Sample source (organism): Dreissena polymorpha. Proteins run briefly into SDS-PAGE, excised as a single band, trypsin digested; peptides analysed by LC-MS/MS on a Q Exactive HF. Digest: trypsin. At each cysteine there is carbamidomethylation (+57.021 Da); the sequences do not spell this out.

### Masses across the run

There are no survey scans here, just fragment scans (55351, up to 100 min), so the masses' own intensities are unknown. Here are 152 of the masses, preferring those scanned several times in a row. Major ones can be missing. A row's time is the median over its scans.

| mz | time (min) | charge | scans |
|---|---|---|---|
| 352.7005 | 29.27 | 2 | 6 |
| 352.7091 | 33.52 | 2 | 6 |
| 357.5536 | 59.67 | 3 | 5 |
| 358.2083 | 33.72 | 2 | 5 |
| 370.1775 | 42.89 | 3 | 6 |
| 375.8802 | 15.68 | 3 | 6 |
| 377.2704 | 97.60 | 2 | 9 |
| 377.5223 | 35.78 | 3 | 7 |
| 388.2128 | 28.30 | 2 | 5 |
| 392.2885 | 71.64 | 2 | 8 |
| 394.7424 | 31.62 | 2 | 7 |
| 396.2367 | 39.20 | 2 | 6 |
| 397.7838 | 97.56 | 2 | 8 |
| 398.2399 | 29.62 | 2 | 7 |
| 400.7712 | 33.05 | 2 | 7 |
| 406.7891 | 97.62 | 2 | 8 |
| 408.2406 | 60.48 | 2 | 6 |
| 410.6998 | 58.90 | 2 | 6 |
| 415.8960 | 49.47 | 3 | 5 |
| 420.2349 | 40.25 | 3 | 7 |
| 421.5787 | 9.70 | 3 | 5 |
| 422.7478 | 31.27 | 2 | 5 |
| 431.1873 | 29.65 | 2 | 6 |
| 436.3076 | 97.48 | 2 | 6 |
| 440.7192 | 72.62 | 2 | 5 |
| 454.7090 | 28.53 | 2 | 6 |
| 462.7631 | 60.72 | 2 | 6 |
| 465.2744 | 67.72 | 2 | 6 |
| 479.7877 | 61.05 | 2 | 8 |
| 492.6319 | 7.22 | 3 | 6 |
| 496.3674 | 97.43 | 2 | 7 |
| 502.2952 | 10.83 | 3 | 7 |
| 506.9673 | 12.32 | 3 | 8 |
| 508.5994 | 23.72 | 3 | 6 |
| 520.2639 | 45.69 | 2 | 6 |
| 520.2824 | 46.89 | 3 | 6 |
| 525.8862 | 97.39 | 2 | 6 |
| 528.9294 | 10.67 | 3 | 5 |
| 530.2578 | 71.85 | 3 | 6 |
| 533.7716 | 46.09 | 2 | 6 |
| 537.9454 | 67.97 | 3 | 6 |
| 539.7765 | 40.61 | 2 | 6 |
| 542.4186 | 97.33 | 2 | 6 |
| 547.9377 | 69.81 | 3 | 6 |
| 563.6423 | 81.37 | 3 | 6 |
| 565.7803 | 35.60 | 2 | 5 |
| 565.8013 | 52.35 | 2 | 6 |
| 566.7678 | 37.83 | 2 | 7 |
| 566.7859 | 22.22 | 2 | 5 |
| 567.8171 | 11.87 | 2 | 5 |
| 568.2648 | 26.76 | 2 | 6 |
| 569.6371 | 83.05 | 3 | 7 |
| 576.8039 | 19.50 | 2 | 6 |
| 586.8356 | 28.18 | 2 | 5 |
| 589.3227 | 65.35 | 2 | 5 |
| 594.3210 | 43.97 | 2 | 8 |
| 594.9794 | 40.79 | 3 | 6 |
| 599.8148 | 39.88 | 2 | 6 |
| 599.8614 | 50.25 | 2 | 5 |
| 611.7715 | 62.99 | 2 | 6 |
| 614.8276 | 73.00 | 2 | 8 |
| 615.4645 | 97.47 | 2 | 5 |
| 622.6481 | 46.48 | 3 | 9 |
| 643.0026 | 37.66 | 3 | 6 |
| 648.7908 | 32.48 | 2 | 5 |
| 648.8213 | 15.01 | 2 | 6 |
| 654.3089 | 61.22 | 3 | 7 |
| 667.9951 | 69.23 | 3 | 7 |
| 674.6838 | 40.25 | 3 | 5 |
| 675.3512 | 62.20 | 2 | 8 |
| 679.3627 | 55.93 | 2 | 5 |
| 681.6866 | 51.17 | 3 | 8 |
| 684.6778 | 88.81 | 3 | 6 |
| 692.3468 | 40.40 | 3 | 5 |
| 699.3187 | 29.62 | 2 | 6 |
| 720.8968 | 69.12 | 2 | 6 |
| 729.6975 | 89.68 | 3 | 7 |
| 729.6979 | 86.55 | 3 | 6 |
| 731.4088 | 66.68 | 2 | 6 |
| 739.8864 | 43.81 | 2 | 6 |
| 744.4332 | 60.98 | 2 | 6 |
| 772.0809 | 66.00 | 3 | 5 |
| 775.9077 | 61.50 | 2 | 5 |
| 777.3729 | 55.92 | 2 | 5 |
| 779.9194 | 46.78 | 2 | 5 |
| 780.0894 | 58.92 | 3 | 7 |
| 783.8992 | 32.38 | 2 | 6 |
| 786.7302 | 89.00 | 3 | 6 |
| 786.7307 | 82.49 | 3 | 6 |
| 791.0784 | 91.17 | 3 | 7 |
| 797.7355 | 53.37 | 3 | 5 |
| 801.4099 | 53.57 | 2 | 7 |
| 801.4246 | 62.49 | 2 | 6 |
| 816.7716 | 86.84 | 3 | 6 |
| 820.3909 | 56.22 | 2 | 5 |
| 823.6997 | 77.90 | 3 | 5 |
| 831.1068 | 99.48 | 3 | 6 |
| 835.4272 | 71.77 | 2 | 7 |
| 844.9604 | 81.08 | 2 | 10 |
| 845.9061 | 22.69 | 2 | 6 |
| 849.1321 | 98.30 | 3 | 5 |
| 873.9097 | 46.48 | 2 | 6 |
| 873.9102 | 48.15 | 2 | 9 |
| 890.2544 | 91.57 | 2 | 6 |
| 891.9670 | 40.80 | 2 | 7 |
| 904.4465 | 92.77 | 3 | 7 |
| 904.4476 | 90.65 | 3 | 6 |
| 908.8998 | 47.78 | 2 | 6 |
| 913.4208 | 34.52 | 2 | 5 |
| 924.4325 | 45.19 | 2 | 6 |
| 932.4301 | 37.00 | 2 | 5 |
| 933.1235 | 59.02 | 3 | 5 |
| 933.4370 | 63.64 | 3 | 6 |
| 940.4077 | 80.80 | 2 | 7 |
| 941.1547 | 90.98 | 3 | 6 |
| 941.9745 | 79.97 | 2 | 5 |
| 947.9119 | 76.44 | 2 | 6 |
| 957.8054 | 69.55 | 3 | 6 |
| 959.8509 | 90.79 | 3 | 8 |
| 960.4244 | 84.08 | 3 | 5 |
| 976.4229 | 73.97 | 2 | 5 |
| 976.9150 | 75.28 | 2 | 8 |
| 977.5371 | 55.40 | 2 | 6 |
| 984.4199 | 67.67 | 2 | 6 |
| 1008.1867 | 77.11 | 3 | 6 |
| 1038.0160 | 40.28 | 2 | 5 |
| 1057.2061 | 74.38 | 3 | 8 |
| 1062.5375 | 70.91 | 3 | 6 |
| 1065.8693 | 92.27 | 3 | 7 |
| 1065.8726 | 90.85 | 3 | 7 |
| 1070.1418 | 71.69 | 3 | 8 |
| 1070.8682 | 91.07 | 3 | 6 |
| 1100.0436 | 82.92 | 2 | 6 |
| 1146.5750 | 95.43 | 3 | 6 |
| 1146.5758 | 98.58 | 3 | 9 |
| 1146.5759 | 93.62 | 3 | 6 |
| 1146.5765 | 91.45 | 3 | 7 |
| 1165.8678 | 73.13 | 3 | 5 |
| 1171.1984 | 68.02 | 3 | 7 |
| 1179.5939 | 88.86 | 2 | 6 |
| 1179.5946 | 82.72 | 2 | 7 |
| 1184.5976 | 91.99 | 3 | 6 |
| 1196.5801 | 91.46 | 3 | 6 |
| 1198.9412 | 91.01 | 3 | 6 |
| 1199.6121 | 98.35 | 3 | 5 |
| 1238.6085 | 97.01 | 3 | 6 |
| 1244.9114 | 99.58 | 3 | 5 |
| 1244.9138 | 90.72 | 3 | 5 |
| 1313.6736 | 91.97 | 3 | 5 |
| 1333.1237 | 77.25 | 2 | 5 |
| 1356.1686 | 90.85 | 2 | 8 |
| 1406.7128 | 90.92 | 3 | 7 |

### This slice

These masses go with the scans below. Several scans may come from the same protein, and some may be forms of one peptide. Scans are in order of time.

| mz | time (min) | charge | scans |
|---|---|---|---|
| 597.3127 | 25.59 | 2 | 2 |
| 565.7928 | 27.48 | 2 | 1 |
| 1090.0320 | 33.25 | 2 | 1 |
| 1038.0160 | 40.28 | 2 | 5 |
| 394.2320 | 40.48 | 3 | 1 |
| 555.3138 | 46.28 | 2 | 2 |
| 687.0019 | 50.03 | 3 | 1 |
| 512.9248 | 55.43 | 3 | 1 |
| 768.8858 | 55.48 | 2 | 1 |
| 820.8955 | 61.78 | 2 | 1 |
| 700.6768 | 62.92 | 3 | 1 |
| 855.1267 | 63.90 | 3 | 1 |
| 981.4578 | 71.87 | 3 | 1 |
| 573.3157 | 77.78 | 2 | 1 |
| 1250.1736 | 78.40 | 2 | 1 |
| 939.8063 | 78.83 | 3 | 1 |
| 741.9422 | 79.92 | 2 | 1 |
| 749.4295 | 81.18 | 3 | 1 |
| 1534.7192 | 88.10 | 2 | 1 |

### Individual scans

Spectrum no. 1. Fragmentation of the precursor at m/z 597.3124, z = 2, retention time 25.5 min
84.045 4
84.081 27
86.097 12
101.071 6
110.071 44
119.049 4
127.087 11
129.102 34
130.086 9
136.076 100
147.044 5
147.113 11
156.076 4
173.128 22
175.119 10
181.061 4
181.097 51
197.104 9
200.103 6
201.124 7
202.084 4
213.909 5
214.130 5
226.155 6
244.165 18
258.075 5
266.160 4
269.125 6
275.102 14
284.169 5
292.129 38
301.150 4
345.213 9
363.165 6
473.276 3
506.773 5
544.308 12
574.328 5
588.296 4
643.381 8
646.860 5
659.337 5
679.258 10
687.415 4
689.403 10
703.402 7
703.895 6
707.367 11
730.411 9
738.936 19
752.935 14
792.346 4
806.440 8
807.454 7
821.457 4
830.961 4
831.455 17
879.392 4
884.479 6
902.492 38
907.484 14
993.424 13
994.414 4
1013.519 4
Ion assignments:
147.113: y1
244.165: y2
345.213: y3
473.276: y4
544.308: y5
643.381: y6
730.411: y7
831.455: y8
902.492: y9
292.129: b2
363.165: b3
129.102: y1-18
130.086: y1-17
226.155: y2-18
884.479: y9-18
1013.519: y10-17
506.773: y10-18^2+
275.102: b2-17
200.103: internal QA
301.150: internal QAT
84.045: imm(Q-17)
84.081: imm(K-17)
101.071: imm(Q)
136.076: imm(Y)
Rank 1: YQATSVAQTPK
P(correct): 99%
Protein: Dolichyl-diphosphooligosaccharide--protein glycosyltransferase subunit KCP2 (DPMN_113852, A0A9D4QR71)

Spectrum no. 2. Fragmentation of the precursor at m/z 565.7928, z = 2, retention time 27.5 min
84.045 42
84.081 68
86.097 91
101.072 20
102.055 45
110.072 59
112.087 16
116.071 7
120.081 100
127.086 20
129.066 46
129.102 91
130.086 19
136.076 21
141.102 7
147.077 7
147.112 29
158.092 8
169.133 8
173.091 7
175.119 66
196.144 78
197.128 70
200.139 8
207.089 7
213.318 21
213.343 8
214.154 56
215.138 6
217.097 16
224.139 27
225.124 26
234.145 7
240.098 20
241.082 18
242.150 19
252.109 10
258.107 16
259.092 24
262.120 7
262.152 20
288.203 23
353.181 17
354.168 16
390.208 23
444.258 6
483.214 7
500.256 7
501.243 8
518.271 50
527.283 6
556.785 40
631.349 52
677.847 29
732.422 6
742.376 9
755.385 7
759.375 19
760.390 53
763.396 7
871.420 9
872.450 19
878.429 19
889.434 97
Ion assignments:
175.119: y1
262.152: y2
390.208: y3
518.271: y4
631.349: y5
760.390: y6
889.434: y7
242.150: b2
158.092: y1-17
500.256: y4-18
501.243: y4-17
742.376: y6-18
871.420: y7-18
224.139: b2-18
225.124: b2-17
353.181: b3-18
354.168: b3-17
483.214: b4-17
101.072: a1
214.154: a2
556.785: parent-18^2+
241.082: internal EE-18
259.092: internal EE
84.045: imm(E-18)
86.097: imm(L/I)
102.055: imm(E)
112.087: imm(R-17)
Rank 1: QIEELQQSR
P(correct): 99%
Protein: C1q domain-containing protein (DPMN_087545, A0A9D4KSK7)

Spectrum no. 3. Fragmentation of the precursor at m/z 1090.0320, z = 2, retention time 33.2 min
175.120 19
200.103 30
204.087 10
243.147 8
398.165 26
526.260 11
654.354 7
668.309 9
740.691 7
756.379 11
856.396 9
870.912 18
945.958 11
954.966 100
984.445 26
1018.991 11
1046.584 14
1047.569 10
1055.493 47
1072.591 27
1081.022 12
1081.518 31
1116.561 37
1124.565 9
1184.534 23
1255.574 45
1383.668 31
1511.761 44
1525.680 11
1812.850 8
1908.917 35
Ion assignments:
175.120: y1
856.396: y8
984.445: y10
1055.493: y11
1184.534: y12
1255.574: y13
1383.668: y14
1511.761: y15
756.379: y15^2+
870.912: y18^2+
1908.917: y20
954.966: y20^2+
1018.991: y22^2+
200.103: b3
668.309: b9
1124.565: b13
945.958: y20-18^2+
1081.022: parent-18^2+
1081.518: parent-17^2+
398.165: internal PAGGD
526.260: internal PAGGDK
Rank 1: AAGAPAGGDKKAEAGAGGGEFSFR
P(correct): 99%
Protein: Plectin/eS10 N-terminal domain-containing protein (DPMN_001113, A0A9D4MJB4)

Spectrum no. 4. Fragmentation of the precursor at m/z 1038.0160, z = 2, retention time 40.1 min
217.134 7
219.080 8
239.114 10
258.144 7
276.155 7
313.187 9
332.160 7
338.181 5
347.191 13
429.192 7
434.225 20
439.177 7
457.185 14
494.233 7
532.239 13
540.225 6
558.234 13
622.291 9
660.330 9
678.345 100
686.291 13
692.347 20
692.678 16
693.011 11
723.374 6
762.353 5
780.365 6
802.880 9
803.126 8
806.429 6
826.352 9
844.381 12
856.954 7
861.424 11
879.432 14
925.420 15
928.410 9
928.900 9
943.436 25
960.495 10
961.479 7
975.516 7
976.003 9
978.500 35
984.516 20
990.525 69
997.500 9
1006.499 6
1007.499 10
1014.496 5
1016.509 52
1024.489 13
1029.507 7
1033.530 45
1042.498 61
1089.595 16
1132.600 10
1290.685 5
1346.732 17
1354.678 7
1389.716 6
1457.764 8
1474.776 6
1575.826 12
Ion assignments: none made
Rank 1: unassigned

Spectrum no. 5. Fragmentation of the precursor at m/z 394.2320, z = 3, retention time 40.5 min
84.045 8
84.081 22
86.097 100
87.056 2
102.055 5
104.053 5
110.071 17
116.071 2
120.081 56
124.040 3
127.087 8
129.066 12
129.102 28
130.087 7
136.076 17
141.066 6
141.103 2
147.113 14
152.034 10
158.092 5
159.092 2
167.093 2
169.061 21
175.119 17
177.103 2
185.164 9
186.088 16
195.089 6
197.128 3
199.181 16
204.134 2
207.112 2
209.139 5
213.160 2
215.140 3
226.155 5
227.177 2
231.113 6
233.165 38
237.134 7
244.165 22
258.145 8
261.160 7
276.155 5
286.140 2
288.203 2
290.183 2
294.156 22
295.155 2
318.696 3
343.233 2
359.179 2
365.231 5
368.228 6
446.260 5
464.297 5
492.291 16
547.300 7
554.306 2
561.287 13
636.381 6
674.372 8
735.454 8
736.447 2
Ion assignments:
147.113: y1
244.165: y2
343.233: y3
290.183: y5^2+
636.381: y6
318.696: y6^2+
735.454: y7
368.228: y7^2+
186.088: b2
129.102: y1-18
130.087: y1-17
226.155: y2-18
169.061: b2-17
158.092: a2
167.093: internal GH-28
185.164: internal IV-28
195.089: internal GH
197.128: internal VP
209.139: internal HV-28
213.160: internal IV
233.165: internal FI-28
237.134: internal HV
261.160: internal FI
294.156: internal VGH
84.045: imm(Q-17)
84.081: imm(K-17)
86.097: imm(L/I)
110.071: imm(H)
120.081: imm(F)
Rank 1: GQFIVGHVVPK
P(correct): 99%
Protein: NOMO-like ninth beta-sandwich domain-containing protein (DPMN_079089, A0A9D3YSH2)

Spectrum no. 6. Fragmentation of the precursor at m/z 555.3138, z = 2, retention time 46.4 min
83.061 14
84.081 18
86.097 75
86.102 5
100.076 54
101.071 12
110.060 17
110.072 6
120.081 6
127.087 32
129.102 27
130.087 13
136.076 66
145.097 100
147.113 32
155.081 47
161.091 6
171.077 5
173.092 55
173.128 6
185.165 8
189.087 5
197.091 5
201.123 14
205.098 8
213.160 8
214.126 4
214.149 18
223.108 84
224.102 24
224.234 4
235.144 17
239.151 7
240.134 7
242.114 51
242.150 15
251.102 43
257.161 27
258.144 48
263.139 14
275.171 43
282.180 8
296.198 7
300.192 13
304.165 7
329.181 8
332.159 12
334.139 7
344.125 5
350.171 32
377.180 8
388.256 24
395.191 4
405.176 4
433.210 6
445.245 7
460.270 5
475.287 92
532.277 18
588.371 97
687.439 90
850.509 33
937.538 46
Ion assignments:
147.113: y1
275.171: y2
388.256: y3
475.287: y4
588.371: y5
687.439: y6
850.509: y7
937.538: y8
173.092: b2
129.102: y1-18
130.087: y1-17
257.161: y2-18
258.144: y2-17
460.270: y8-18^2+
155.081: b2-18
242.114: b3-18
405.176: b4-18
145.097: a2
161.091: internal TS-28
171.077: internal TS-18
173.128: internal IS-28
185.165: internal VI-28
189.087: internal TS
201.123: internal IS
213.160: internal VI
223.108: internal SY-28
235.144: internal YV-28
242.150: internal IQ
251.102: internal SY
263.139: internal YV
282.180: internal VIS-18
300.192: internal VIS
329.181: internal SIQ
332.159: internal SYV-18
350.171: internal SYV
84.081: imm(K-17)
86.097: imm(L/I)
101.071: imm(Q)
136.076: imm(Y)
Rank 1: ATSYVISIQK
P(correct): 99%
Protein: Fibrinogen C-terminal domain-containing protein (DPMN_129865, A0A9D4H1Y3)

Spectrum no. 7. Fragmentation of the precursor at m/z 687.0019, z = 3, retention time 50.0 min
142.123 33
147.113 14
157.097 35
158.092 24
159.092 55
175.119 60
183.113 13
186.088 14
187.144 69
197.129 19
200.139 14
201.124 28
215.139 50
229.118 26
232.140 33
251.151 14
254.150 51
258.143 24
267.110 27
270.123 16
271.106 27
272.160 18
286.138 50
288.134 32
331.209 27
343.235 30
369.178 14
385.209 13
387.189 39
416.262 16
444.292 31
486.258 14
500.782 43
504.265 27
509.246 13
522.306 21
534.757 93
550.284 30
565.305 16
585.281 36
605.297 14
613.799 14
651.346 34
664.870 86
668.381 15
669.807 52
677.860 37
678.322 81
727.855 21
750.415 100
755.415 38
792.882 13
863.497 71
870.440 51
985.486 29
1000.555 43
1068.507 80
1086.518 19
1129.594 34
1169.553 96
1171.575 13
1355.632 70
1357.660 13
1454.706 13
Ion assignments: none made
Rank 1: no reliable match

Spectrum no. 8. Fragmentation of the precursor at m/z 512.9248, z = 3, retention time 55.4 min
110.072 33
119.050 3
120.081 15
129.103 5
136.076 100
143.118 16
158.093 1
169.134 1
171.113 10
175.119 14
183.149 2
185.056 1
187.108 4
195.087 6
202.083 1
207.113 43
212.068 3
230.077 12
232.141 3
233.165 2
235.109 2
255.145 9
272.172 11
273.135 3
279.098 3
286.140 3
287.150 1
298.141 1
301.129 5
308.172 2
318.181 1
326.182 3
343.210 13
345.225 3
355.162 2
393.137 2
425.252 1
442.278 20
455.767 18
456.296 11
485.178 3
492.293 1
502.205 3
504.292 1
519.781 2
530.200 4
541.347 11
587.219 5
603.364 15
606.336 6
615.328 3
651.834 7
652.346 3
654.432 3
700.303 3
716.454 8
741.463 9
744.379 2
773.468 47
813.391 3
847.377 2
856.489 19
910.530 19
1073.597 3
Ion assignments:
175.119: y1
272.172: y2
343.210: y3
456.296: y4
603.364: y5
716.454: y6
773.468: y7
910.530: y8
455.767: y8^2+
1073.597: y9
651.834: y11^2+
235.109: b2
158.093: y1-17
255.145: y2-17
326.182: y3-17
207.113: a2
143.118: internal GL-28
171.113: internal GL
195.087: internal HG
202.083: internal DN-28
230.077: internal DN
273.135: internal YH-28
279.098: internal YD
301.129: internal YH
308.172: internal HGL
318.181: internal GLF
530.200: internal DNYH
110.072: imm(H)
120.081: imm(F)
136.076: imm(Y)
Rank 1: AYDNYHGLFIAPR
P(correct): 99%
Protein: C1q domain-containing protein (DPMN_087545, A0A9D4KSK7)

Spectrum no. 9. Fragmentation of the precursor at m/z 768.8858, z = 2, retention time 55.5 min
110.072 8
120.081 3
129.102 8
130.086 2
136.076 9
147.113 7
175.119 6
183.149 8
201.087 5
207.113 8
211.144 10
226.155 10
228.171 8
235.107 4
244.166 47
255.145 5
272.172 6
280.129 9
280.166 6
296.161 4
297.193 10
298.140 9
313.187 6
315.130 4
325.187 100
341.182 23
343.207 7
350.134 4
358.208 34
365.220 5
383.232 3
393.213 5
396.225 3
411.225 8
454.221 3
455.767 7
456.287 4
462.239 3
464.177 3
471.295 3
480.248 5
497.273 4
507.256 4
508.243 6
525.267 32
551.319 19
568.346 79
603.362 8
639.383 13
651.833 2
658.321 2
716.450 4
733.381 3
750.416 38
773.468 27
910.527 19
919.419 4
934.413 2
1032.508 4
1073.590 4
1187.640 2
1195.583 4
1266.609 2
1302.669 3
The same neutral mass as scan 8, at another charge and at about the same time. The peaks in common include that scan's y4, y5, y6, y7, y8, y8^2+, y9 and y11^2+.
Ion assignments:
175.119: y1
272.172: y2
343.207: y3
456.287: y4
603.362: y5
716.450: y6
773.468: y7
910.527: y8
455.767: y8^2+
1073.590: y9
1187.640: y10
1302.669: y11
651.833: y11^2+
235.107: b2
350.134: b3
464.177: b4
934.413: b8
255.145: y2-17
207.113: a2
110.072: imm(H)
120.081: imm(F)
136.076: imm(Y)
Rank 1: AYDNYHGLFIAPR
P(correct): 99%
Protein: C1q domain-containing protein (DPMN_087545, A0A9D4KSK7)

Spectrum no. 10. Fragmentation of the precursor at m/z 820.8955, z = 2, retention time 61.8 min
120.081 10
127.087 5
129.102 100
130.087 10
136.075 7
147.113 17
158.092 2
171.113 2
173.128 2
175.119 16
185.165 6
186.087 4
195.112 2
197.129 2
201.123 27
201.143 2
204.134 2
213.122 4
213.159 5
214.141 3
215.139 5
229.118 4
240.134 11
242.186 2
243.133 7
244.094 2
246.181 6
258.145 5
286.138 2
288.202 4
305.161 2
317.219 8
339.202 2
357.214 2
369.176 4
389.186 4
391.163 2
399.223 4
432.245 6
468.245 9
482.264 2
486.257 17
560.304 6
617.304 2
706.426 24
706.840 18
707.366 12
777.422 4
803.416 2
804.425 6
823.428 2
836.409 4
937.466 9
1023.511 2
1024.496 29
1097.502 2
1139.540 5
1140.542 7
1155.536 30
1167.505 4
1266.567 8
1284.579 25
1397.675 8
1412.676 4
Ion assignments:
147.113: y1
246.181: y2
317.219: y3
432.245: y4
560.304: y5
707.366: y6
836.409: y7
937.466: y8
1024.496: y9
1155.536: y10
1284.579: y11
1412.676: y12
706.840: y12^2+
229.118: b2
357.214: b3
486.257: b4
617.304: b5
129.102: y1-18
130.087: y1-17
1266.567: y11-18
339.202: b3-18
468.245: b4-18
201.123: a2
171.113: internal AV
240.134: internal KE-18
242.186: internal IK
244.094: internal QD
258.145: internal KE
286.138: internal DAV
389.186: internal KEM
391.163: internal FQD
120.081: imm(F)
Rank 1: DIKEMSTEFQDAVK
P(correct): 99%
Protein: proton-translocating NAD(P)(+) transhydrogenase (DPMN_020979, A0A9D4NLG1)

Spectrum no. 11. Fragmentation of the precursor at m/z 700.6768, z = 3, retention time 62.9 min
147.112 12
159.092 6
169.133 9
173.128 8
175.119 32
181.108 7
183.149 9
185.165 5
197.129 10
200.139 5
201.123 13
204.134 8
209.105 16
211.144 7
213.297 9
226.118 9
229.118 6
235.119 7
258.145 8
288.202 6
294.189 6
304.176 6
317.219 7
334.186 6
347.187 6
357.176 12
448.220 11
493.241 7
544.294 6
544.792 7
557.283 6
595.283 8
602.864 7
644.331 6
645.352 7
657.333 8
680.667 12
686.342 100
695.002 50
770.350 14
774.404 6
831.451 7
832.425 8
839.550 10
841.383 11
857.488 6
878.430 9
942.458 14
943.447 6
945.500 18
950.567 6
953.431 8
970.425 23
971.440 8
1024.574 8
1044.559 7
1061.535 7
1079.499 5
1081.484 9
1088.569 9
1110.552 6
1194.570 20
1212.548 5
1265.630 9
Ion assignments: none made
Rank 1: unassigned

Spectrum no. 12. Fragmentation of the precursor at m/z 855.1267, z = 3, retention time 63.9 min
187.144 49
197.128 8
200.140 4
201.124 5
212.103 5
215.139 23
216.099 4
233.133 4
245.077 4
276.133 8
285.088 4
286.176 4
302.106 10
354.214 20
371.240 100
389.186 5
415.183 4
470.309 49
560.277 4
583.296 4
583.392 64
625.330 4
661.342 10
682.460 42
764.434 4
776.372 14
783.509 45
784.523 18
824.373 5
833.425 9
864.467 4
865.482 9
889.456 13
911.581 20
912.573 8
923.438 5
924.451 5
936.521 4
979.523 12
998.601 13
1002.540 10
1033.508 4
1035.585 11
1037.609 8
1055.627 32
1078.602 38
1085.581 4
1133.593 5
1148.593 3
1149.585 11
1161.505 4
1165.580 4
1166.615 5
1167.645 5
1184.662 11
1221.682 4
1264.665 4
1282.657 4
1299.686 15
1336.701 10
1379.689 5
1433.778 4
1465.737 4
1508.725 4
Ion assignments:
371.240: y3
470.309: y4
583.392: y5
682.460: y6
783.509: y7
998.601: y9
1055.627: y10
1184.662: y11
1299.686: y12
215.139: b2
286.176: b3
764.434: b7
865.482: b8
979.523: b10
1078.602: b11
1264.665: b12
1379.689: b13
1508.725: b14
354.214: y3-17
1037.609: y10-18
1167.645: y11-17
1282.657: y12-17
1166.615: y22-17^2+
197.128: b2-18
187.144: a2
201.124: internal TV
216.099: internal SQ
245.077: internal DE
Rank 1: TIAK(+43.01)VHATGGVWDEGSQTVIVPVR
P(correct): 90%
Protein: C1q domain-containing protein (DPMN_087545, A0A9D4KSK7)

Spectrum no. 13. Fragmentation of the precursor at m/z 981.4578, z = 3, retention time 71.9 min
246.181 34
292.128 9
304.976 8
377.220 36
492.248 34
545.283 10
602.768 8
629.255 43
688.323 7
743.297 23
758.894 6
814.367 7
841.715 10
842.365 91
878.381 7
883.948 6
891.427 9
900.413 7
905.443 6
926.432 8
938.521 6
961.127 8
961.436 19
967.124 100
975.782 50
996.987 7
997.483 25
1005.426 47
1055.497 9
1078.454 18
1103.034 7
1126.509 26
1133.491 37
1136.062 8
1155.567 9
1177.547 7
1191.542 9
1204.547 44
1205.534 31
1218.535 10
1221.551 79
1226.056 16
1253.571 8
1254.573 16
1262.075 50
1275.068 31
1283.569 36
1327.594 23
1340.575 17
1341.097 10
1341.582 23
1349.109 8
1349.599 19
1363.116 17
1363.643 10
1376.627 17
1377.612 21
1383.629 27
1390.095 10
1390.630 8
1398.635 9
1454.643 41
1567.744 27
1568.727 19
Ion assignments: none made
Rank 1: no peptide assigned

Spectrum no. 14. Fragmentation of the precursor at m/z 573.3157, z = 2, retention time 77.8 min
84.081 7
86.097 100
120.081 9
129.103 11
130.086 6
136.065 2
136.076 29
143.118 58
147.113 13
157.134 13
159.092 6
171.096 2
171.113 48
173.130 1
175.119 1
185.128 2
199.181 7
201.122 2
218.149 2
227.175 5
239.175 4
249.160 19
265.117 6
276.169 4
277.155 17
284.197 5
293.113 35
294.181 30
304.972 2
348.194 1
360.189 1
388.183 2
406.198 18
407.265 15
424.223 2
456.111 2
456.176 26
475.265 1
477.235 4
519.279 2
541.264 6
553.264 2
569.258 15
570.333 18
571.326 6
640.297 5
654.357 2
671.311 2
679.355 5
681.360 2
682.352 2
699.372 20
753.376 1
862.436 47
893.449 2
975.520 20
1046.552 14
Ion assignments:
147.113: y1
294.181: y2
407.265: y3
570.333: y4
699.372: y5
862.436: y6
975.520: y7
1046.552: y8
171.113: b2
284.197: b3
129.103: y1-18
130.086: y1-17
276.169: y2-18
277.155: y2-17
681.360: y5-18
682.352: y5-17
143.118: a2
157.134: internal AI-28
185.128: internal AI
265.117: internal YE-28
293.113: internal YE
348.194: internal AIY
406.198: internal IYE
424.223: internal YLF
456.176: internal YEY
477.235: internal AIYE
553.264: internal EYLF
569.258: internal IYEY
84.081: imm(K-17)
86.097: imm(L/I)
120.081: imm(F)
136.076: imm(Y)
Rank 1: VAIYEYLFK
P(correct): 99%
Protein: Plectin/eS10 N-terminal domain-containing protein (DPMN_001113, A0A9D4MJB4)

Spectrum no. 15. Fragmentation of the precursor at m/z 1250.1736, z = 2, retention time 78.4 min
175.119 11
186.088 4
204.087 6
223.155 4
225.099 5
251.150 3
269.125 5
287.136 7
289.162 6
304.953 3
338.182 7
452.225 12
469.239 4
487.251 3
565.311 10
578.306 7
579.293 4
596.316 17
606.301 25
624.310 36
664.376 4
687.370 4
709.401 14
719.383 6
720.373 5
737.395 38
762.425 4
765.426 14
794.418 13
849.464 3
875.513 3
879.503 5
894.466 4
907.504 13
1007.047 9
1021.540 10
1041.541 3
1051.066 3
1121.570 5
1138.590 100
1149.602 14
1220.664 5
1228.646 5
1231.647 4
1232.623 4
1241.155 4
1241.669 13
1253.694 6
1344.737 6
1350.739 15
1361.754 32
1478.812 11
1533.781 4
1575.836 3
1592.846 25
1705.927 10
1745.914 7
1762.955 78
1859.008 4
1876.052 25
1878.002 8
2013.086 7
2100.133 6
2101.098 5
Ion assignments:
175.119: y1
289.162: y2
452.225: y3
565.311: y4
664.376: y5
765.426: y6
894.466: y7
1041.541: y8
1138.590: y9
1350.739: y11
1478.812: y12
1592.846: y13
1705.927: y14
1762.955: y15
1876.052: y16
2013.086: y17
1007.047: y17^2+
2100.133: y18
186.088: b2
287.136: b3
487.251: b5
624.310: b6
737.395: b7
794.418: b8
907.504: b9
1021.540: b10
1149.602: b11
1361.754: b13
1121.570: y9-17
1575.836: y13-17
1745.914: y15-17
1859.008: y16-17
269.125: b3-18
469.239: b5-18
606.301: b6-18
719.383: b7-18
720.373: b7-17
1231.647: b12-17
1344.737: b13-17
596.316: a6
709.401: a7
879.503: a9
1241.155: parent-18^2+
1241.669: parent-17^2+
223.155: internal HI-28
225.099: internal SH
251.150: internal HI
338.182: internal LSH
687.370: internal PFETVI
Rank 1: ANTLSHIGLNQVIPFETVIYNR
P(correct): 99%
Protein: C1q domain-containing protein (DPMN_087545, A0A9D4KSK7)

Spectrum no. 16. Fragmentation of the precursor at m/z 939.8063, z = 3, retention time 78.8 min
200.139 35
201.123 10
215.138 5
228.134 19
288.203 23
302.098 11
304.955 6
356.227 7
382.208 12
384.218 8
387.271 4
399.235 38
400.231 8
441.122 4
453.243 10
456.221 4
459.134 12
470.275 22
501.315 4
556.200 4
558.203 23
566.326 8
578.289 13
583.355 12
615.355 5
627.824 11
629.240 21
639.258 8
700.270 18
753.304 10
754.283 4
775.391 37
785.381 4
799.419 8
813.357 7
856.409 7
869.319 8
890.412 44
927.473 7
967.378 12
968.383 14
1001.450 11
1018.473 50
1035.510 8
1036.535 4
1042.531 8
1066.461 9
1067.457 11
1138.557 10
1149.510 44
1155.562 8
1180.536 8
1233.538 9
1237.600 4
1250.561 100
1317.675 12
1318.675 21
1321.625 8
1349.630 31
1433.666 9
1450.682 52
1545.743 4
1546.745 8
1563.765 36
Ion assignments:
288.203: y2
387.271: y3
501.315: y4
615.355: y5
775.391: y6
890.412: y7
1018.473: y8
1149.510: y9
1250.561: y10
1349.630: y11
1450.682: y12
1563.765: y13
228.134: b2
399.235: b3
470.275: b4
583.355: b5
799.419: b7
1155.562: b11
578.289: b11^2+
627.824: b12^2+
1001.450: y8-17
1233.538: y10-17
1433.666: y12-17
1545.743: y13-18
1546.745: y13-17
382.208: b3-17
453.243: b4-17
566.326: b5-17
1138.557: b11-17
1237.600: b12-17
200.139: a2
201.123: internal TV
215.138: internal LT
356.227: internal IK(+43.01)A
Rank 1: NIK(+43.01)ALTDAGNNVLTVTMQDCNNVIR
P(correct): 90%
Protein: Fibrinogen C-terminal domain-containing protein (DPMN_129865, A0A9D4H1Y3)

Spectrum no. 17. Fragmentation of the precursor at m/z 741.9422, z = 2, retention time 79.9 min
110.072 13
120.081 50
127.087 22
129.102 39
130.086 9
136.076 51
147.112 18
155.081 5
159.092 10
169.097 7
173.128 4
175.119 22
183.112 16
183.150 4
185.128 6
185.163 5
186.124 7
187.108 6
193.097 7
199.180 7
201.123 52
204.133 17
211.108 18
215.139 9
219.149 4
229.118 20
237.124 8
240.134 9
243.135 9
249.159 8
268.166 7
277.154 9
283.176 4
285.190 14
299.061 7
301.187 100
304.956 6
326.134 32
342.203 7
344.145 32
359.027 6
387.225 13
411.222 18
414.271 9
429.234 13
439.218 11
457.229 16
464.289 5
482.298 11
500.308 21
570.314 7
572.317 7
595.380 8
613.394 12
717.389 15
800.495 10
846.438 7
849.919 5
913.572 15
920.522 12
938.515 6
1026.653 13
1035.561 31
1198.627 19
Ion assignments:
147.112: y1
204.133: y2
301.187: y3
414.271: y4
800.495: y8
913.572: y9
1026.653: y10
229.118: b2
344.145: b3
457.229: b4
570.314: b5
129.102: y1-18
130.086: y1-17
186.124: y2-18
187.108: y2-17
283.176: y3-18
211.108: b2-18
326.134: b3-18
439.218: b4-18
938.515: b9-18
201.123: a2
429.234: a4
127.087: internal PG-28
155.081: internal PG
185.128: internal AL
215.139: internal IT
268.166: internal IPG
342.203: internal DII
387.225: internal ITTA
Rank 1: EVDIIITTALIPGK
P(correct): 99%
Protein: proton-translocating NAD(P)(+) transhydrogenase (DPMN_020979, A0A9D4NLG1)

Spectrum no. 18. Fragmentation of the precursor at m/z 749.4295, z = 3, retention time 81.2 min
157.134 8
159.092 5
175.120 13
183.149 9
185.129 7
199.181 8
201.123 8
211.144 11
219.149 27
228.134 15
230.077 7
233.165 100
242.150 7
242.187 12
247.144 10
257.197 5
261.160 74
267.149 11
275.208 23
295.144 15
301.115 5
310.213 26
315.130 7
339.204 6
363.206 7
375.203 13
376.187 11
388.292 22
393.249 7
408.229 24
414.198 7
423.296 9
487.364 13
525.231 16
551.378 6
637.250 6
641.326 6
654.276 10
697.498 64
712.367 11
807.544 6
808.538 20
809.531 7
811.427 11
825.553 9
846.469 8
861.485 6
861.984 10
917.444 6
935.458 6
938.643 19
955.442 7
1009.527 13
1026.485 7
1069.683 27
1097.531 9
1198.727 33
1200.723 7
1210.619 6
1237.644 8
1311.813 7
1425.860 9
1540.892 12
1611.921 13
Ion assignments:
275.208: y2
388.292: y3
487.364: y4
697.498: y6
825.553: y7
938.643: y8
1069.683: y9
1198.727: y10
1311.813: y11
1425.860: y12
1540.892: y13
1611.921: y14
261.160: b2
408.229: b3
935.458: b8
257.197: y2-18
808.538: y7-17
861.485: y15-18^2+
861.984: y15-17^2+
917.444: b8-18
233.165: a2
183.149: internal PL-28
211.144: internal PL
219.149: internal FV-28
228.134: internal VQ
230.077: internal DN
242.150: internal LQ
242.187: internal IK
247.144: internal FV
267.149: internal FF-28
295.144: internal FF
301.115: internal ADN
310.213: internal PLV
315.130: internal QAD
339.204: internal LQP
375.203: internal FVQ
414.198: internal VQAD
423.296: internal PLVI
Rank 1: IFFVQADNLEMLQPLVIKK
P(correct): 99%
Protein: Peptidase C14 caspase domain-containing protein (DPMN_159007, A0A9D4EMG6)

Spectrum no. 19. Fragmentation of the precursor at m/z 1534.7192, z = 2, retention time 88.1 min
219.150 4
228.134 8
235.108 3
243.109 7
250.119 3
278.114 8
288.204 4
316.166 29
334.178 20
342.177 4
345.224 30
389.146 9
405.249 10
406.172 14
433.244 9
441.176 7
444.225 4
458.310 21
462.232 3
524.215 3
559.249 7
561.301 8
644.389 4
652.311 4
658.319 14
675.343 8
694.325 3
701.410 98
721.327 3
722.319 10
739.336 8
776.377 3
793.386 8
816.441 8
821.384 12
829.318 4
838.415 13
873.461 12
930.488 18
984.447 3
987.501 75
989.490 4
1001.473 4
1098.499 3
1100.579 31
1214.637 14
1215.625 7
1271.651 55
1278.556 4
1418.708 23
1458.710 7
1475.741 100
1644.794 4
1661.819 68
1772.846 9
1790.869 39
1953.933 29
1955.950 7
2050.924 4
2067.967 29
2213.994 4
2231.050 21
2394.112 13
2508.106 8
Ion assignments:
288.204: y2
345.224: y3
458.310: y4
644.389: y5
701.410: y6
816.441: y7
873.461: y8
930.488: y9
987.501: y10
1100.579: y11
1214.637: y12
1271.651: y13
1418.708: y14
1475.741: y15
1661.819: y16
1790.869: y17
1953.933: y18
2067.967: y19
2231.050: y20
2394.112: y21
2508.106: y22
334.178: b3
433.244: b4
561.301: b5
675.343: b6
838.415: b7
1001.473: b8
1278.556: b10
1458.710: y15-17
1644.794: y16-17
1772.846: y17-18
2050.924: y19-17
2213.994: y20-17
316.166: b3-18
658.319: b6-17
821.384: b7-17
984.447: b8-17
1098.499: b9-17
405.249: a4
228.134: internal VQ
235.108: internal SF
243.109: internal QN
250.119: internal NY-28
278.114: internal NY
342.177: internal VQN
406.172: internal QNY
441.176: internal NYY
462.232: internal SFVQ
Rank 1: VSFVQNYYNYEWGFGNIGGGDGWLGLR
P(correct): 99%
Protein: Fibrinogen C-terminal domain-containing protein (DPMN_129865, A0A9D4H1Y3)

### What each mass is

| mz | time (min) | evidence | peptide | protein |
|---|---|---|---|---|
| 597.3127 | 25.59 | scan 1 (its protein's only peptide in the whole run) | YQATSVAQTPK | Dolichyl-diphosphooligosaccharide--protein glycosyltransferase subunit KCP2 (A0A9D4QR71) (rests on one peptide) |
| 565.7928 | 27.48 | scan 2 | QIEELQQSR | C1q domain-containing protein (A0A9D4KSK7) |
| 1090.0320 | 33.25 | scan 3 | AAGAPAGGDKKAEAGAGGGEFSFR | Plectin/eS10 N-terminal domain-containing protein (A0A9D4MJB4) |
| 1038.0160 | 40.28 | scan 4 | unlabelled | - |
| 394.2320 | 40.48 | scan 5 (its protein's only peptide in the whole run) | GQFIVGHVVPK | NOMO-like ninth beta-sandwich domain-containing protein (A0A9D3YSH2) (rests on one peptide) |
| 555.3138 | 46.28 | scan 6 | ATSYVISIQK | Fibrinogen C-terminal domain-containing protein (A0A9D4H1Y3) |
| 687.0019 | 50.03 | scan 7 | unlabelled | - |
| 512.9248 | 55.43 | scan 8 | AYDNYHGLFIAPR | C1q domain-containing protein (A0A9D4KSK7) |
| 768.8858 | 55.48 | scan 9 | AYDNYHGLFIAPR | C1q domain-containing protein (A0A9D4KSK7) |
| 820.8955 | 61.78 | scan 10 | DIKEMSTEFQDAVK | proton-translocating NAD(P)(+) transhydrogenase (A0A9D4NLG1) |
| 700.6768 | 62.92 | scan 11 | unlabelled | - |
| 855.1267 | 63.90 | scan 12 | TIAK(+43.01)VHATGGVWDEGSQTVIVPVR | C1q domain-containing protein (A0A9D4KSK7) |
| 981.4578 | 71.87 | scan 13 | unlabelled | - |
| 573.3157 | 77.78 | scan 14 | VAIYEYLFK | Plectin/eS10 N-terminal domain-containing protein (A0A9D4MJB4) |
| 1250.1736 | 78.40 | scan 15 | ANTLSHIGLNQVIPFETVIYNR | C1q domain-containing protein (A0A9D4KSK7) |
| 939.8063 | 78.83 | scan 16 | NIK(+43.01)ALTDAGNNVLTVTMQDCNNVIR | Fibrinogen C-terminal domain-containing protein (A0A9D4H1Y3) |
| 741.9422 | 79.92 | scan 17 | EVDIIITTALIPGK | proton-translocating NAD(P)(+) transhydrogenase (A0A9D4NLG1) |
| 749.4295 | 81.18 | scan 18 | IFFVQADNLEMLQPLVIKK | Peptidase C14 caspase domain-containing protein (A0A9D4EMG6) |
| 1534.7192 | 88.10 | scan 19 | VSFVQNYYNYEWGFGNIGGGDGWLGLR | Fibrinogen C-terminal domain-containing protein (A0A9D4H1Y3) |

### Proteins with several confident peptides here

- Scans 2, 8, 9, 12 and 15: 4 peptides of C1q domain-containing protein (DPMN_087545, A0A9D4KSK7). These scans cover residues 64-72, 101-122, 125-137 and 166-189 of its 222 residues.
- Scans 3 and 14: 2 peptides of Plectin/eS10 N-terminal domain-containing protein (DPMN_001113, A0A9D4MJB4). These scans cover residues 9-17 and 126-149 of its 177 residues.
- Scans 6, 16 and 19: 3 peptides of Fibrinogen C-terminal domain-containing protein (DPMN_129865, A0A9D4H1Y3). These scans cover residues 90-99 and 103-154 of its 267 residues.
- Scans 10 and 17: 2 peptides of proton-translocating NAD(P)(+) transhydrogenase (DPMN_020979, A0A9D4NLG1). These scans cover residues 17-30 and 39-52 of its 115 residues.